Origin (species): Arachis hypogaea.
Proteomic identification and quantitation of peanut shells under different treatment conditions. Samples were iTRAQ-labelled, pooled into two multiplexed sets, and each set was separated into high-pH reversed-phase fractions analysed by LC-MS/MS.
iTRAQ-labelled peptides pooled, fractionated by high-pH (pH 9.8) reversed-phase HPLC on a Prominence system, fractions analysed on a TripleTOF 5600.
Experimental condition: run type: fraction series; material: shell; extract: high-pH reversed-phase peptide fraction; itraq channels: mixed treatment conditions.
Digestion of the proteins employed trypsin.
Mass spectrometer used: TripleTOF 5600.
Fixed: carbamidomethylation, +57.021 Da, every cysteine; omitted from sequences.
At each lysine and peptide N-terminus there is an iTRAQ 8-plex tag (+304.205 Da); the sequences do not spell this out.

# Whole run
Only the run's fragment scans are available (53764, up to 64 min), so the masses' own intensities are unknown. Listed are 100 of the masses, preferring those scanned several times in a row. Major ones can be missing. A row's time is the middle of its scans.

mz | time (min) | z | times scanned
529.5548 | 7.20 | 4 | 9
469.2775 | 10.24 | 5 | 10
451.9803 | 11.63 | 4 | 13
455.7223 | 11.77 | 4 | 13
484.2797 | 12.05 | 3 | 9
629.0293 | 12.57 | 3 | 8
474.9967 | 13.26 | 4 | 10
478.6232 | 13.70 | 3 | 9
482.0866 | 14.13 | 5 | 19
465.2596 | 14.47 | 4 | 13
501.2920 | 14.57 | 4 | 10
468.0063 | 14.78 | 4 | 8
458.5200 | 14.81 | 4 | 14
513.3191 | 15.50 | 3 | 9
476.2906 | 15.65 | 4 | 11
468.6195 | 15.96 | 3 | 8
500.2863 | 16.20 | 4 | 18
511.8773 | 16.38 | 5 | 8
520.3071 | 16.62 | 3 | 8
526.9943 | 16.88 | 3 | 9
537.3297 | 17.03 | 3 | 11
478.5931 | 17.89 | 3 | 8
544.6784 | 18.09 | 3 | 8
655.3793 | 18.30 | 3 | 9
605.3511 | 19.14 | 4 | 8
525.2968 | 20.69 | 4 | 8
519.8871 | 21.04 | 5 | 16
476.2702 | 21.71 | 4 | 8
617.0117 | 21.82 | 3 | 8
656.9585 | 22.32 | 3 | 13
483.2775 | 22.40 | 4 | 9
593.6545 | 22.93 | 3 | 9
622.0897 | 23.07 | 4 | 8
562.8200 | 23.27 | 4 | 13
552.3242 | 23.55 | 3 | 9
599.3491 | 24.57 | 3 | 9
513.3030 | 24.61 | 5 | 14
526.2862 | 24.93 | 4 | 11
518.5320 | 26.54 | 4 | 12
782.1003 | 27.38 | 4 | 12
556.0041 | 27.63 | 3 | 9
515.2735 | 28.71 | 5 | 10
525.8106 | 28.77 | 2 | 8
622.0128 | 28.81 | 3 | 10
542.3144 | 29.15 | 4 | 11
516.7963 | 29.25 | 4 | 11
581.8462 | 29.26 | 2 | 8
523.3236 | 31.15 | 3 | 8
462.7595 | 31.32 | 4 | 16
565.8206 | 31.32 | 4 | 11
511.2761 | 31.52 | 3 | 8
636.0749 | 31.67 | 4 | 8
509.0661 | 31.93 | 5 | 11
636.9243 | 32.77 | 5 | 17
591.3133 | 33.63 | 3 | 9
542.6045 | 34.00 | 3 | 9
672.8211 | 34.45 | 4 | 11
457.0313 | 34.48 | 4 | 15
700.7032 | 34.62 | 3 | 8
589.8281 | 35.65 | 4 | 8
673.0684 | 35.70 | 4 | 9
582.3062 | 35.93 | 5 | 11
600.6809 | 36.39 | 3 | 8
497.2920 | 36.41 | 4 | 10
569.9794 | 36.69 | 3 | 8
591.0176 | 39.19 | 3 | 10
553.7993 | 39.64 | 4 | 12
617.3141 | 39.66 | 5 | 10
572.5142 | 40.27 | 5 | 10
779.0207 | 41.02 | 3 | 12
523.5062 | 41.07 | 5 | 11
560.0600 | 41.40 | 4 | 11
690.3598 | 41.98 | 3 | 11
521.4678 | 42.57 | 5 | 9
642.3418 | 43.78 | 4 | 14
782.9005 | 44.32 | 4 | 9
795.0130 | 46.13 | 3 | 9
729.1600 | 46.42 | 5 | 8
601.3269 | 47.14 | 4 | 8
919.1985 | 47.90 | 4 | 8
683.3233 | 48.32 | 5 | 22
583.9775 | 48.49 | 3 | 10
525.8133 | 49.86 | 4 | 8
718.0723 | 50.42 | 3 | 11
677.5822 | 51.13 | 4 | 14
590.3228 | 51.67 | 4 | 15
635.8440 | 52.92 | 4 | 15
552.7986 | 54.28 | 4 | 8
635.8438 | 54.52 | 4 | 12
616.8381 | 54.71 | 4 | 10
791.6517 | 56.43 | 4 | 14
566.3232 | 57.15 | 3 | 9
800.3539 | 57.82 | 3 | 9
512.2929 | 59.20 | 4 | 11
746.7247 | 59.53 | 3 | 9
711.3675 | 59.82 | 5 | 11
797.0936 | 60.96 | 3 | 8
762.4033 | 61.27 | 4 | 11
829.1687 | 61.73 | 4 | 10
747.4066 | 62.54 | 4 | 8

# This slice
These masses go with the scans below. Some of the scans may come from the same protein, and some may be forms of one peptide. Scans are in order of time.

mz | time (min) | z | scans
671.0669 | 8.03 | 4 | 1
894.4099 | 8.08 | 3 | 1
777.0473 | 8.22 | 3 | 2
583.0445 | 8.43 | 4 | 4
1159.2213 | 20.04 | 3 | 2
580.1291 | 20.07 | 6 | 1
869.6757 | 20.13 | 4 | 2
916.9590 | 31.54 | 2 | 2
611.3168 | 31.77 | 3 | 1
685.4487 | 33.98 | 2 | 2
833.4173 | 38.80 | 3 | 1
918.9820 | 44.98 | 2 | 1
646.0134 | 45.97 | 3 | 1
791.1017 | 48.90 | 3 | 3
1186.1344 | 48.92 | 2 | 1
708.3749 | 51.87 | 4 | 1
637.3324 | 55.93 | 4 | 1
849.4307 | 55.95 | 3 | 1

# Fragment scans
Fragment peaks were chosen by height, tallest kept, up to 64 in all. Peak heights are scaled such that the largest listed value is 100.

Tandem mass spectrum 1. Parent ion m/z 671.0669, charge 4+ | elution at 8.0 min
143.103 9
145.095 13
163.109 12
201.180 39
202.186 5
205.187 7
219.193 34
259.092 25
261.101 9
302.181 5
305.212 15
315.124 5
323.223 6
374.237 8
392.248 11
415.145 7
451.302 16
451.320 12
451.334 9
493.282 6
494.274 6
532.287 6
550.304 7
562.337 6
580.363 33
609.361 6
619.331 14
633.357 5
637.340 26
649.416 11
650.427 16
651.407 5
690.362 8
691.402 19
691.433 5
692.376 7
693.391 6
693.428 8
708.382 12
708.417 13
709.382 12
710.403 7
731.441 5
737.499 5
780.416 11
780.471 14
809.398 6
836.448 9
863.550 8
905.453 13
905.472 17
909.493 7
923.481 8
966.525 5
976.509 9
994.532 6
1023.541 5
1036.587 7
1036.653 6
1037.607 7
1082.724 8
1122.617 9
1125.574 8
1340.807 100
Best candidate: STGSAQSAMTDSETNEAEEK (confident, 99%)
Source protein: CAF-1 p60 homolog (Ahy_A03g012119, A0A445DSL2)
Annotation: tag ion (305.212) | b1 (392.248) | y1 (451.320) | b3 (550.304) | y2 (580.363) | b4-H2O (619.331) | b4 (637.340) | b5-H2O (690.362) | y3-H2O (691.402) | y3-NH3 (692.376) | b5 (708.382) | b6 (836.448) | b7-H2O (905.472) | y5 (909.493) | b7 (923.481) | a8 (966.525) | b8-H2O (976.509) | b8 (994.532) | y6 (1023.541) | b9 (1125.574)

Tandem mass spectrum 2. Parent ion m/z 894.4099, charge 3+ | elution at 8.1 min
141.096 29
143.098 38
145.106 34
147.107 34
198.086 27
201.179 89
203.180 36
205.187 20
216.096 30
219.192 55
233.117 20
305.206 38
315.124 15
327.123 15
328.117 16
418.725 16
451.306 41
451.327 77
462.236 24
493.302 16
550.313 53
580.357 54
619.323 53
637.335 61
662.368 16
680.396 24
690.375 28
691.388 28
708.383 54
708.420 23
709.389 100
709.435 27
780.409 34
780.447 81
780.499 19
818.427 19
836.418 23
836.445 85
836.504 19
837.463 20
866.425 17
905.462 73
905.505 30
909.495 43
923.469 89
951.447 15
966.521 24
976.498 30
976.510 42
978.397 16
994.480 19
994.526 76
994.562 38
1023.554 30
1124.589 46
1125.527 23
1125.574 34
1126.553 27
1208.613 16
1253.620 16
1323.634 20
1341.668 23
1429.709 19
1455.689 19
Same neutral mass as scan 1, at another charge and at about the same time. Recurring here: scan 1's b4, b5, b6, b7, b8, b9, y2 and y5.
Best candidate: STGSAQSAMTDSETNEAEEK (confident, 99%)
Source protein: CAF-1 p60 homolog (Ahy_A03g012119, A0A445DSL2)
Annotation: b2 (493.302) | b3 (550.313) | y2 (580.357) | b4-H2O (619.323) | b4 (637.335) | b5-H2O (690.375) | y3-H2O (691.388) | b5 (708.383) | y3 (709.389) | y4 (780.447) | b6-H2O (818.427) | b6 (836.445) | b7-H2O (905.462) | y5 (909.495) | b7 (923.469) | a8 (966.521) | b8-H2O (976.498) | b8 (994.526) | y7 (1124.589) | b9 (1125.574) | y8 (1253.620) | b11-H2O (1323.634) | y10 (1455.689)

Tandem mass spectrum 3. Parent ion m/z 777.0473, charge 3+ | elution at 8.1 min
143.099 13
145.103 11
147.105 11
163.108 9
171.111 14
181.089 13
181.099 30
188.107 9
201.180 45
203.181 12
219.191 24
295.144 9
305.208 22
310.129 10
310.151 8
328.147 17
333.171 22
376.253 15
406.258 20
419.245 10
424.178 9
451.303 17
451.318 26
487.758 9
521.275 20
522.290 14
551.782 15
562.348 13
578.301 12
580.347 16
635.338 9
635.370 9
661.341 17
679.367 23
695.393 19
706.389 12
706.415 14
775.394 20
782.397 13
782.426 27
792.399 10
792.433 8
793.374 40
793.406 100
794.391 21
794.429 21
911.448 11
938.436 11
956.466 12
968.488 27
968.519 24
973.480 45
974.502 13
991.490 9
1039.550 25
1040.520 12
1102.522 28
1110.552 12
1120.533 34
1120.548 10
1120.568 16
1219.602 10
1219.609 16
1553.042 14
Best candidate: TDGTNPTEVAAGESDEK (confident, 99%)
Source protein: La protein (Ahy_B10g104983, A0A444X700)
Annotation: b1 (406.258) | y1 (451.318) | y2-H2O (562.348) | b3 (578.301) | b4-H2O (661.341) | b4 (679.367) | y3 (695.393) | b5-H2O (775.394) | y4 (782.426) | b5 (793.406) | y5 (911.448) | y6 (968.488) | b7-H2O (973.480) | b7 (991.490) | b8-H2O (1102.522) | y8 (1110.552) | b8 (1120.548) | b9 (1219.609)

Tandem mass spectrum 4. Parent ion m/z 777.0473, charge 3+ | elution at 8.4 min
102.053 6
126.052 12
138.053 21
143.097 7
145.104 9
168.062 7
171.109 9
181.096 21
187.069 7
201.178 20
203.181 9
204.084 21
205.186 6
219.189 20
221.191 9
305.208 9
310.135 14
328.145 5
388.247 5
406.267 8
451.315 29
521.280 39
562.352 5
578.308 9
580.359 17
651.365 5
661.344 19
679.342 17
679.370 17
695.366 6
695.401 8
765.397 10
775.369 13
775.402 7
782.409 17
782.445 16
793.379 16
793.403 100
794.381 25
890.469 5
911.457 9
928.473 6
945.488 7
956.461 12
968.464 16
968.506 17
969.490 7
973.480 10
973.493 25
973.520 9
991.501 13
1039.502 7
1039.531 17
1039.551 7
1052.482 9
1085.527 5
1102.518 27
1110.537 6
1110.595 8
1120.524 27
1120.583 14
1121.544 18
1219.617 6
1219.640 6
The same precursor as scan 3 and at about the same time. Recurring here: that scan's b7, b8, b9, y1, y3, y4, y5 and y8.
Best candidate: TDGTNPTEVAAGESDEK (confident, 99%)
Source protein: La protein (Ahy_B10g104983, A0A444X700)
Annotation: b1 (406.267) | y1 (451.315) | b2 (521.280) | y2-H2O (562.352) | b3 (578.308) | y2 (580.359) | a4 (651.365) | b4-H2O (661.344) | b4 (679.370) | y3 (695.401) | y4-NH3 (765.397) | b5-H2O (775.402) | y4 (782.409) | b5 (793.403) | b6 (890.469) | y5 (911.457) | b7-H2O (973.493) | b7 (991.501) | y7 (1039.531) | b8-H2O (1102.518) | y8 (1110.537) | b8 (1120.524) | b9 (1219.617)

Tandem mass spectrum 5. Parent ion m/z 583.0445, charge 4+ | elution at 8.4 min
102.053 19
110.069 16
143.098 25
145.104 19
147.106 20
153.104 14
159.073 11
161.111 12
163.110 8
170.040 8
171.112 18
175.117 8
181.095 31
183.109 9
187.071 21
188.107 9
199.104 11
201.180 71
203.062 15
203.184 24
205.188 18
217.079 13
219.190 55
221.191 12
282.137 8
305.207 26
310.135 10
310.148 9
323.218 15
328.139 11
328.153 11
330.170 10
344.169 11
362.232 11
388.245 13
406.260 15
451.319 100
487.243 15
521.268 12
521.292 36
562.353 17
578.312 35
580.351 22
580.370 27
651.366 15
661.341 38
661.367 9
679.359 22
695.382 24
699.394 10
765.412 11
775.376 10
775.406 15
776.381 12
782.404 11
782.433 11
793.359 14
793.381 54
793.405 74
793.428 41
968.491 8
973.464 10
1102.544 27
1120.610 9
The same neutral mass as scan 3, in a different charge state and at about the same time. Shared peaks include that scan's b1, b3, b4, b5, y1, y3, y4 and y6.
Best candidate: TDGTNPTEVAAGESDEK (confident, 99%)
Source protein: La protein (Ahy_B10g104983, A0A444X700)
Annotation: internal-PTE (328.153) | internal-TEV (330.170) | b1 (406.260) | y1 (451.319) | b2 (521.292) | y2-H2O (562.353) | b3 (578.312) | y2 (580.370) | a4 (651.366) | b4-H2O (661.341) | b4 (679.359) | y3 (695.382) | y4-NH3 (765.412) | b5-H2O (775.376) | b5-NH3 (776.381) | y4 (782.433) | b5 (793.405) | y6 (968.491) | b8-H2O (1102.544)

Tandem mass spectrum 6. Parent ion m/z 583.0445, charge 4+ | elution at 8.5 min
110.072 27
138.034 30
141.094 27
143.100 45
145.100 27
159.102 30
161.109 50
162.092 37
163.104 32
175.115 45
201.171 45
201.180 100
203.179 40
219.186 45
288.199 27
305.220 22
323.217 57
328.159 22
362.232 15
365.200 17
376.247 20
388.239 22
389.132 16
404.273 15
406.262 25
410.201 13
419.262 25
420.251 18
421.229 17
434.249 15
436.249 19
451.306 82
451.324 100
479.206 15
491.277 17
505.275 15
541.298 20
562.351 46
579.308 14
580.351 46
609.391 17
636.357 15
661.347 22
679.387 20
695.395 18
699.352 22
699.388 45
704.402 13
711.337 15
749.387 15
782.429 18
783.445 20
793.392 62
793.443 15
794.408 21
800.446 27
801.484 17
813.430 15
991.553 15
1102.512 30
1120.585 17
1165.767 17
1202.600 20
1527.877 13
The same precursor as scan 5 and at about the same time. Shared peaks include scan 5's b1, b5, y1, y3 and y4.
Best candidate: TDGTNPTEVAAGESDEK (fairly confident, 90%)
Source protein: La protein (Ahy_B10g104983, A0A444X700)
Annotation: internal-GESD (389.132) | b1 (406.262) | y1 (451.324) | y2-H2O (562.351) | y2 (580.351) | b4-H2O (661.347) | y3 (695.395) | y4 (782.429) | b5 (793.392) | b8-H2O (1102.512) | b9-NH3 (1202.600)

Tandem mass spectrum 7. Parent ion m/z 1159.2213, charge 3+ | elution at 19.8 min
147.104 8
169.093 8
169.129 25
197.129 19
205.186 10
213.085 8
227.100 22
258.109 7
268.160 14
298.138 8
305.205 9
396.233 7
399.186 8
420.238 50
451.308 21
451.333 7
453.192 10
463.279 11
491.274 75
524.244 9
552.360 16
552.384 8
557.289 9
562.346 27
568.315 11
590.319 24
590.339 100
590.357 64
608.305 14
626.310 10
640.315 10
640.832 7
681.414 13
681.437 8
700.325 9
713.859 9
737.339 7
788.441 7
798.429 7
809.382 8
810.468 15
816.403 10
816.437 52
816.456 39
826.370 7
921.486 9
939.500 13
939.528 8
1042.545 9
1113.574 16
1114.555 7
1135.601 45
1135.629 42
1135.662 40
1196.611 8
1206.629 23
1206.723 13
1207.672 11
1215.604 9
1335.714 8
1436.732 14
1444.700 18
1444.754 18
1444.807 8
Best candidate: DAVPEPEATTEAPVAQETEAPVEEETK (confident, 99%)
Source protein: Uncharacterized protein (Ahy_A01g000719, A0A445EL02)
Annotation: internal-VP (197.129) | internal-PE (227.100) | internal-QE (258.109) | internal-PEA (298.138) | internal-PEAT (399.186) | b1 (420.238) | a2 (463.279) | b2 (491.274) | y2 (552.360) | a3 (562.346) | y7++ (568.315) | b3 (590.339) | internal-PVAQET (626.310) | y3 (681.414) | a5 (788.441) | b5-H2O (798.429) | b5 (816.437) | y5-H2O (921.486) | y5 (939.500) | b7 (1042.545) | b8 (1113.574) | y7 (1135.601) | b9-H2O (1196.611) | y8 (1206.629) | y9 (1335.714) | y10 (1436.732) | b11 (1444.700)

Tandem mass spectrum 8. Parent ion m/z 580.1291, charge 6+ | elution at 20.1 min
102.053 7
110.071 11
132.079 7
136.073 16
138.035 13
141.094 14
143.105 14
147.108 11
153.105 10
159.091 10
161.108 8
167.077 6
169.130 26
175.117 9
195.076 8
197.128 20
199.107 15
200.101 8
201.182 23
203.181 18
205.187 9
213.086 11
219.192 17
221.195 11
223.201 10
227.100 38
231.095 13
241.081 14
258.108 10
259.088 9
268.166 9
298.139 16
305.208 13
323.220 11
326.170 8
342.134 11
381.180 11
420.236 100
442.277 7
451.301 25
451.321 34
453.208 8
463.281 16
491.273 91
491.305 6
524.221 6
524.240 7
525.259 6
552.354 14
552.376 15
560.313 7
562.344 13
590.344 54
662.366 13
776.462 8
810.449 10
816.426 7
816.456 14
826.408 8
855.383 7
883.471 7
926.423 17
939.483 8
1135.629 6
The same neutral mass as scan 7, in a different charge state and at about the same time. Shared peaks include that scan's b1, b2, b3, b5 and y5.
Best candidate: DAVPEPEATTEAPVAQETEAPVEEETK (fairly confident, 90%)
Source protein: Uncharacterized protein (Ahy_A01g000719, A0A445EL02)
Annotation: internal-AVP (268.166) | internal-PEA (298.139) | internal-VPE (326.170) | b1 (420.236) | y1 (451.321) | a2 (463.281) | b2 (491.273) | y2 (552.376) | a3 (562.344) | b3 (590.344) | y4 (810.449) | b5 (816.426) | y5 (939.483) | y7 (1135.629)

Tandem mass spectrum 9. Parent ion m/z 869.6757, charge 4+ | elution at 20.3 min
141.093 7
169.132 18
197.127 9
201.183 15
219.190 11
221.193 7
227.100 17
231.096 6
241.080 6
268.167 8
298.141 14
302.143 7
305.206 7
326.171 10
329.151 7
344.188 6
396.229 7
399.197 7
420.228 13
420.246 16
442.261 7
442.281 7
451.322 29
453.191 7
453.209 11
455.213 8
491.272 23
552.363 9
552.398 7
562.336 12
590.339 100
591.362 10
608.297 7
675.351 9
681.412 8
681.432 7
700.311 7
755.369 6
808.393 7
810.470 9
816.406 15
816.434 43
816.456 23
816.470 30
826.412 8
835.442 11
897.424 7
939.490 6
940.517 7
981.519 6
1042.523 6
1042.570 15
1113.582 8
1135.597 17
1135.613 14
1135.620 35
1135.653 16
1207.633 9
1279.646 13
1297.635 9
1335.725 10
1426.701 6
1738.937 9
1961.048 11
The same neutral mass as scan 7, at another charge and at about the same time. Recurring here: that scan's b3, b5, b7, b8, y2, y3, y5 and y7.
Best candidate: DAVPEPEATTEAPVAQETEAPVEEETK (fairly confident, 90%)
Source protein: Uncharacterized protein (Ahy_A01g000719, A0A445EL02)
Annotation: internal-AVP (268.167) | internal-PEA (298.141) | internal-VPE (326.171) | b1 (420.246) | y1 (451.322) | internal-PVEE (455.213) | b2 (491.272) | y2 (552.363) | b3 (590.339) | y3 (681.412) | b5 (816.434) | y5 (939.490) | b7 (1042.523) | b8 (1113.582) | y7 (1135.613) | b10-H2O (1297.635) | b11-H2O (1426.701)

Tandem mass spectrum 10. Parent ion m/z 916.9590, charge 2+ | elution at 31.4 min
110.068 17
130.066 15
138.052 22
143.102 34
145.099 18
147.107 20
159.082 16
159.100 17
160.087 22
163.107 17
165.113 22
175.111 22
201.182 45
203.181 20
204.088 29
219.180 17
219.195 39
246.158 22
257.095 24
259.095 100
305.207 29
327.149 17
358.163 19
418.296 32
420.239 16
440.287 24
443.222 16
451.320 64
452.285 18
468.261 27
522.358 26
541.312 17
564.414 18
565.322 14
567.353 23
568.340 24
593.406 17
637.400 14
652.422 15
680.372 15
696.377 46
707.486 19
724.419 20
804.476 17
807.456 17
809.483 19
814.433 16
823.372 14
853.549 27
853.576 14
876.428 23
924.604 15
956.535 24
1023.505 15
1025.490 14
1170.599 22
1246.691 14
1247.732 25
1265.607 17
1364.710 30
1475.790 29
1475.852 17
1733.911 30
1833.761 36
Best candidate: unknown

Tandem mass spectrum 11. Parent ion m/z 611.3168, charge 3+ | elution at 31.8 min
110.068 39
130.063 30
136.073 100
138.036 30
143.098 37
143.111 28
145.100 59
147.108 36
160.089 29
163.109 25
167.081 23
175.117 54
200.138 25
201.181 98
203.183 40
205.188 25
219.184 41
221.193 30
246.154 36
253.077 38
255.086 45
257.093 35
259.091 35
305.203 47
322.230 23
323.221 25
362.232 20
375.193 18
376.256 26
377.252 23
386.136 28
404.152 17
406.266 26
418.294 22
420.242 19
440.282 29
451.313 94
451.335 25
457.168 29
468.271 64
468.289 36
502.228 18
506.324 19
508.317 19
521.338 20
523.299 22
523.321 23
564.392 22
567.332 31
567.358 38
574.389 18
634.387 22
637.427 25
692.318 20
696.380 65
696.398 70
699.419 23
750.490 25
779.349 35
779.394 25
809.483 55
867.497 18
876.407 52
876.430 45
Best candidate: YVELFPSTTDEAR (confident, 99%)
Source protein: non-specific serine/threonine protein kinase (Ahy_B10g100373, A0A444WWB9)
Annotation: immonium Y (136.073) | y1 (175.117) | y2 (246.154) | y3 (375.193) | a1 (440.282) | b1 (468.271) | b2 (567.332) | y6 (692.318) | b3 (696.380) | y7 (779.349) | b4 (809.483) | y8 (876.407)

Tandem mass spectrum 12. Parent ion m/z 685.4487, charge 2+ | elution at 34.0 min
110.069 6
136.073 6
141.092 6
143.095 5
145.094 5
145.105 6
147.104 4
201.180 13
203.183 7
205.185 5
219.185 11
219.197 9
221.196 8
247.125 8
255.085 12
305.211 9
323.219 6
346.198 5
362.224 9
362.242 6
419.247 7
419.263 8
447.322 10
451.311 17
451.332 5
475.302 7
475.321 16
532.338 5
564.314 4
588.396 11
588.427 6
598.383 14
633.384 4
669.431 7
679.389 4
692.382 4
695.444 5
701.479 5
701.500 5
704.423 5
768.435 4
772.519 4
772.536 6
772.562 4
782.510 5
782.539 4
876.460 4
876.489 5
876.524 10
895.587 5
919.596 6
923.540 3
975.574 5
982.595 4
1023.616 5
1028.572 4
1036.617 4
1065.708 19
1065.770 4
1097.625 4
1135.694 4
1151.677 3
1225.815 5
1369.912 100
Best candidate: GLIIAFK (fairly confident, 95%)
Source protein: La protein (Ahy_B10g104983, A0A444X700)
Annotation: tag ion (305.211) | a2 (447.322) | y1 (451.311) | b2 (475.321) | b3 (588.396) | y2 (598.383) | y3 (669.431) | b4 (701.479) | b5 (772.519) | y4 (782.510) | y5 (895.587) | b6 (919.596)

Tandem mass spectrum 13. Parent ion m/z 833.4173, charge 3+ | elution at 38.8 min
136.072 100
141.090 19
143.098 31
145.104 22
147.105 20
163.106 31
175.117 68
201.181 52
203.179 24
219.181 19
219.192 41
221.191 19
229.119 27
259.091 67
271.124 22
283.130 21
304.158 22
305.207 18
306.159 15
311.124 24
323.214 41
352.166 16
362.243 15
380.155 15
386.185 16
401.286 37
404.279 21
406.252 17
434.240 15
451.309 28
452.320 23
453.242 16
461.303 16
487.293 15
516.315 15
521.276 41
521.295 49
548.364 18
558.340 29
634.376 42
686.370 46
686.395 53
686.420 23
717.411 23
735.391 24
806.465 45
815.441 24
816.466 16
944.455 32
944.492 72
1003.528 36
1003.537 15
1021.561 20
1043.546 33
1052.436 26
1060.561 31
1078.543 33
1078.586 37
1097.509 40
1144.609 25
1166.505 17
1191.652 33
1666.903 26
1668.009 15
Best candidate: TDITANTGLYTVEEGAANVVR (confident, 99%)
Source protein: (+)-neomenthol dehydrogenase (Ahy_A02g009450, A0A445EH16)
Annotation: y1 (175.117) | y4 (487.293) | b2 (521.295) | y5 (558.340) | b3 (634.376) | y7 (686.395) | b4-H2O (717.411) | b5 (806.465) | y8 (815.441) | y9 (944.492) | b7-H2O (1003.537) | b7 (1021.561) | y10 (1043.546) | b8-H2O (1060.561) | b8 (1078.586) | y11 (1144.609) | b9 (1191.652)

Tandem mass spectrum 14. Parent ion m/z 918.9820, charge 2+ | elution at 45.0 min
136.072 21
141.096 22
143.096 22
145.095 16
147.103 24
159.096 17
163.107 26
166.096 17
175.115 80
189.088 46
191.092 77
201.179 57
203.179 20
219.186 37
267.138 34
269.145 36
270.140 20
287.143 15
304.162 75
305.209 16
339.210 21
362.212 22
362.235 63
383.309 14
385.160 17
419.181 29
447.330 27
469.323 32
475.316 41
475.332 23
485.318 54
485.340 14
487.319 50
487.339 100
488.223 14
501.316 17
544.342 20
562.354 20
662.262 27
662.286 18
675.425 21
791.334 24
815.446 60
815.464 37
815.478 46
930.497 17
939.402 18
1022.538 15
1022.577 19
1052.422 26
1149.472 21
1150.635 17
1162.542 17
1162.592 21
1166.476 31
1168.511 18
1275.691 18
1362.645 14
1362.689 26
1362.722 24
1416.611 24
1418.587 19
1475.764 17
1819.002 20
Best candidate: GISLTMDQWNVLR (confident, 99%)
Source protein: Transcriptional coactivator p15 (PC4) C-terminal domain-containing protein (Ahy_B08g089276, A0A444XX52)
Annotation: b1 (362.235) | a2 (447.330) | b2 (475.316) | y4 (501.316) | b3-H2O (544.342) | b3 (562.354) | b4 (675.425) | y6 (815.446) | y7 (930.497) | b7 (1022.538) | y11 (1362.689) | y12 (1475.764)

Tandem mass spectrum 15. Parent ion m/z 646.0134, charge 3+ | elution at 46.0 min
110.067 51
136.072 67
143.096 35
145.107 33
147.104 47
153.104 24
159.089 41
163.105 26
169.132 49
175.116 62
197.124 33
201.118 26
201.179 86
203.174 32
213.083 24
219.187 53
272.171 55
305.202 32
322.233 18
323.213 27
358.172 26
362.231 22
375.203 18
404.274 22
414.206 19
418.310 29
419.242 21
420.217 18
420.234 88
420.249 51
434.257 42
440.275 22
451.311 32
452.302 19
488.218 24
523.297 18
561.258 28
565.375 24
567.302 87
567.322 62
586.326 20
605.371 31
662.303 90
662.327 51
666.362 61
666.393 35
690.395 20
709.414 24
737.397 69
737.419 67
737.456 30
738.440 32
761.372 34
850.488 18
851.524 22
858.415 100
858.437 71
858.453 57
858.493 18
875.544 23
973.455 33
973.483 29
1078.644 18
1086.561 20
Best candidate: N[Deamidated]FVAILDPVTGEAER (confident, 99%)
Source protein: La protein (Ahy_B10g104983, A0A444X700)
Annotation: y1 (175.116) | y3-NH3 (358.172) | y3 (375.203) | b1 (420.234) | y5 (561.258) | b2 (567.302) | y6 (662.303) | b3 (666.362) | a4 (709.414) | b4 (737.419) | y7 (761.372) | b5 (850.488) | y8 (858.437) | y9 (973.455) | y10 (1086.561)

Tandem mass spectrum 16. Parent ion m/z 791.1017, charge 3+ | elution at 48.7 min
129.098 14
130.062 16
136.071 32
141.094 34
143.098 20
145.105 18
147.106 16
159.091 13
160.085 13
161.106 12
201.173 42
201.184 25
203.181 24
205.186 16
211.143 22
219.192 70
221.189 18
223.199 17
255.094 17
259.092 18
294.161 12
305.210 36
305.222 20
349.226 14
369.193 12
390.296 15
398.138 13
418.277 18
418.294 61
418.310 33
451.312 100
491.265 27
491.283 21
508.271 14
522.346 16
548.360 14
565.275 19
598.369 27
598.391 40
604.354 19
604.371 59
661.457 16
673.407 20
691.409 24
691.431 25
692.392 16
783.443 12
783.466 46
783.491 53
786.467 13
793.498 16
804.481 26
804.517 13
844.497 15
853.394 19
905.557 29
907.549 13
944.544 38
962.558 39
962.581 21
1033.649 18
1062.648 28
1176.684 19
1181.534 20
Best candidate: LWSLTGVDGQNLGQFK (confident, 99%)
Source protein: Amine oxidase domain-containing protein (Ahy_A07g036898, A0A445CHA8)
Annotation: immonium W (159.091) | tag ion (305.210) | a1 (390.296) | b1 (418.294) | y1 (451.312) | y2 (598.391) | b2 (604.371) | b3-H2O (673.407) | b3 (691.409) | y4 (783.466) | b4-H2O (786.467) | b4 (804.481) | b5 (905.557) | b6-H2O (944.544) | b6 (962.558)

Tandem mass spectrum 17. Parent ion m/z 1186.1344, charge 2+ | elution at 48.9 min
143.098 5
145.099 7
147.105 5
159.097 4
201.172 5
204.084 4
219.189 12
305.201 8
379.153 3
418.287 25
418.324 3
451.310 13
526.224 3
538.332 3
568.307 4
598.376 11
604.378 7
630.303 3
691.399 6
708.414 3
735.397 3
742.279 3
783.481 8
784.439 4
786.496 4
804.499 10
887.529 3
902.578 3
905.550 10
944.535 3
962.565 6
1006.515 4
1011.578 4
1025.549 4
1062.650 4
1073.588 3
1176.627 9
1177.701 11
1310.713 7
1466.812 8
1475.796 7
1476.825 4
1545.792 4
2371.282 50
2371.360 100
The same neutral mass as scan 16, in a different charge state and at about the same time. Recurring here: scan 16's b2, b3, b4, b5, b6, y1 and y4.
Best candidate: LWSLTGVDGQNLGQFK (confident, 99%)
Source protein: Amine oxidase domain-containing protein (Ahy_A07g036898, A0A445CHA8)
Annotation: y1 (451.310) | y2 (598.376) | b2 (604.378) | b3 (691.399) | y4 (783.481) | y12++ (784.439) | b4-H2O (786.496) | b4 (804.499) | b5-H2O (887.529) | b5 (905.550) | b6-H2O (944.535) | b6 (962.565) | y9 (1310.713) | y11 (1466.812) | b11 (1475.796)

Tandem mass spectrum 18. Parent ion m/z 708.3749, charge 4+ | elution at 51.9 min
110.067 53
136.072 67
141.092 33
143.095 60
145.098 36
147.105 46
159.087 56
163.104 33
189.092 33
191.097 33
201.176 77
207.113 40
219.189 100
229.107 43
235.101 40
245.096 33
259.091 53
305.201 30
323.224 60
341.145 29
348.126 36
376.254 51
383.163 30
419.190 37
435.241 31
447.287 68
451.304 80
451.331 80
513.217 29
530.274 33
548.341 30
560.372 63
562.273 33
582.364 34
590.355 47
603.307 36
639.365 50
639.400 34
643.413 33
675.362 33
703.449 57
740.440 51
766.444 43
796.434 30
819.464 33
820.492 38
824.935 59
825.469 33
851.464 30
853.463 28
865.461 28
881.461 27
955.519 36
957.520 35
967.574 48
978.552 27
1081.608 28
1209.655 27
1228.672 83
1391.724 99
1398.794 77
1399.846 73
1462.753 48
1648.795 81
Best candidate: WVLHSTAEYAEGIISQTGMK selected as M+1 (confident, 99%)
Source protein: Amine oxidase domain-containing protein (Ahy_A07g036898, A0A445CHA8)
Annotation: y2 (582.364) | b2 (590.355) | y10-H2O++ (675.362) | b3 (703.449) | y4 (740.440) | y5-NH3 (851.464) | b13++ (881.461) | y6 (955.519) | b7-H2O (1081.608) | b8 (1228.672) | b9 (1391.724) | b10 (1462.753) | b12 (1648.795)

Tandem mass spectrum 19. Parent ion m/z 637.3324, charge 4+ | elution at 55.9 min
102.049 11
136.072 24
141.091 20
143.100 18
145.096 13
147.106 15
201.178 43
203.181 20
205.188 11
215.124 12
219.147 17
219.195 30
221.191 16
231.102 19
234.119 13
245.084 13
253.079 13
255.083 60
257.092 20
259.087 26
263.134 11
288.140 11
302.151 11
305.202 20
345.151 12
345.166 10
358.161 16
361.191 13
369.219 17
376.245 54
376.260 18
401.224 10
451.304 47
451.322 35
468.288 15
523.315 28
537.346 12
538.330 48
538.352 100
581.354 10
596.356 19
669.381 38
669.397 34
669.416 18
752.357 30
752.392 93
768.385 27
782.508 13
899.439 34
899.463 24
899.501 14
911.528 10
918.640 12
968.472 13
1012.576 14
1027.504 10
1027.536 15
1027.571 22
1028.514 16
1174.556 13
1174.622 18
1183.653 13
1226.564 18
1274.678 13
Best candidate: AFDNFQFVNFTEIMSK (confident, 99%)
Source protein: RING-type domain-containing protein (Ahy_A03g010646, A0A445DN22)
Annotation: internal-FVN (361.191) | b1 (376.245) | y1 (451.322) | b2 (523.315) | y2 (538.352) | y3 (669.397) | b4 (752.392) | b5 (899.463) | y5 (911.528) | y6 (1012.576) | b6 (1027.504)

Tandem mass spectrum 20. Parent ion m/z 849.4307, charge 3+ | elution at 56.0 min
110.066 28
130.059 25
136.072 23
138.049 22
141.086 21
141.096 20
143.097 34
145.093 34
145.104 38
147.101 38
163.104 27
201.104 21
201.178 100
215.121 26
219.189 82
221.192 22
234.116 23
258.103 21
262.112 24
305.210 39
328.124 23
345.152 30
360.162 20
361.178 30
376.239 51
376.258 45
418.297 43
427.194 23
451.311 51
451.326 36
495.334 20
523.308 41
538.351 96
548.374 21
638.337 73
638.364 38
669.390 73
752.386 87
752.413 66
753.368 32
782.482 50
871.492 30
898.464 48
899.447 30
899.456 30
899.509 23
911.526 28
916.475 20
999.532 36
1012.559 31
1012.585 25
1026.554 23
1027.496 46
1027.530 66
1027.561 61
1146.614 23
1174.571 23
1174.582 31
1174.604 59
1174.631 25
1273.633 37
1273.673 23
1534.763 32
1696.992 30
The same neutral mass as scan 19, at another charge and at about the same time. Recurring here: that scan's b4, b5, y1, y2, y3, y5 and y6.
Best candidate: AFDNFQFVNFTEIMSK (confident, 99%)
Source protein: RING-type domain-containing protein (Ahy_A03g010646, A0A445DN22)
Annotation: tag ion (305.210) | y1 (451.311) | y2 (538.351) | b3 (638.337) | y3 (669.390) | b4 (752.386) | y4 (782.482) | b5 (899.456) | y5 (911.526) | y6 (1012.559) | b6 (1027.530) | b7 (1174.582) | b8 (1273.633) | y8 (1273.673) | b10 (1534.763)

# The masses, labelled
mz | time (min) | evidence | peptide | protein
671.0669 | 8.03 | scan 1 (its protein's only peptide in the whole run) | STGSAQSAMTDSETNEAEEK | CAF-1 p60 homolog (A0A445DSL2) (rests on one peptide)
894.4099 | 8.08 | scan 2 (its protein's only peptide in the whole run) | STGSAQSAMTDSETNEAEEK | CAF-1 p60 homolog (A0A445DSL2) (rests on one peptide)
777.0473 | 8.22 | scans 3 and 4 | TDGTNPTEVAAGESDEK | La protein (A0A444X700)
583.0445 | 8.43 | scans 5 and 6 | TDGTNPTEVAAGESDEK | La protein (A0A444X700)
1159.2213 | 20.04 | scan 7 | DAVPEPEATTEAPVAQETEAPVEEETK | Uncharacterized protein (A0A445EL02)
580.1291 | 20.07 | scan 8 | DAVPEPEATTEAPVAQETEAPVEEETK | Uncharacterized protein (A0A445EL02)
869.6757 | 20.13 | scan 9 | DAVPEPEATTEAPVAQETEAPVEEETK | Uncharacterized protein (A0A445EL02)
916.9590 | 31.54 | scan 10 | unknown | -
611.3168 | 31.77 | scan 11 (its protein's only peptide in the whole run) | YVELFPSTTDEAR | non-specific serine/threonine protein kinase (A0A444WWB9) (rests on one peptide)
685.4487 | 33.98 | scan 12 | GLIIAFK | La protein (A0A444X700)
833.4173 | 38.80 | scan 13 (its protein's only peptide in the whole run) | TDITANTGLYTVEEGAANVVR | (+)-neomenthol dehydrogenase (A0A445EH16) (rests on one peptide)
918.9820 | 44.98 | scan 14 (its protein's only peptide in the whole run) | GISLTMDQWNVLR | Transcriptional coactivator p15 (PC4) C-terminal domain-containing protein (A0A444XX52) (rests on one peptide)
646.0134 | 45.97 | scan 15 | N[Deamidated]FVAILDPVTGEAER | La protein (A0A444X700)
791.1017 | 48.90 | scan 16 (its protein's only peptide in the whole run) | LWSLTGVDGQNLGQFK | Amine oxidase domain-containing protein (A0A445CHA8) (rests on one peptide)
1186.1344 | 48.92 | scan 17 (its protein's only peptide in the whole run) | LWSLTGVDGQNLGQFK | Amine oxidase domain-containing protein (A0A445CHA8) (rests on one peptide)
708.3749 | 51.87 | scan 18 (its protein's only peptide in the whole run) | WVLHSTAEYAEGIISQTGMK selected as M+1 | Amine oxidase domain-containing protein (A0A445CHA8) (rests on one peptide)
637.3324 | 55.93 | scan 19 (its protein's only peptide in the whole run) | AFDNFQFVNFTEIMSK | RING-type domain-containing protein (A0A445DN22) (rests on one peptide)
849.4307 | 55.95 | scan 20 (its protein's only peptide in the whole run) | AFDNFQFVNFTEIMSK | RING-type domain-containing protein (A0A445DN22) (rests on one peptide)

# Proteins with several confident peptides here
- Scans 3, 4, 5, 6, 12 and 15: 3 peptides of La protein (Ahy_B10g104983, A0A444X700). These scans cover residues 230-236, 264-280 and 402-416 of its 468 residues.
- Scans 16, 17 and 18: 2 peptides of Amine oxidase domain-containing protein (Ahy_A07g036898, A0A445CHA8). These scans cover residues 154-169 and 312-331 of its 423 residues.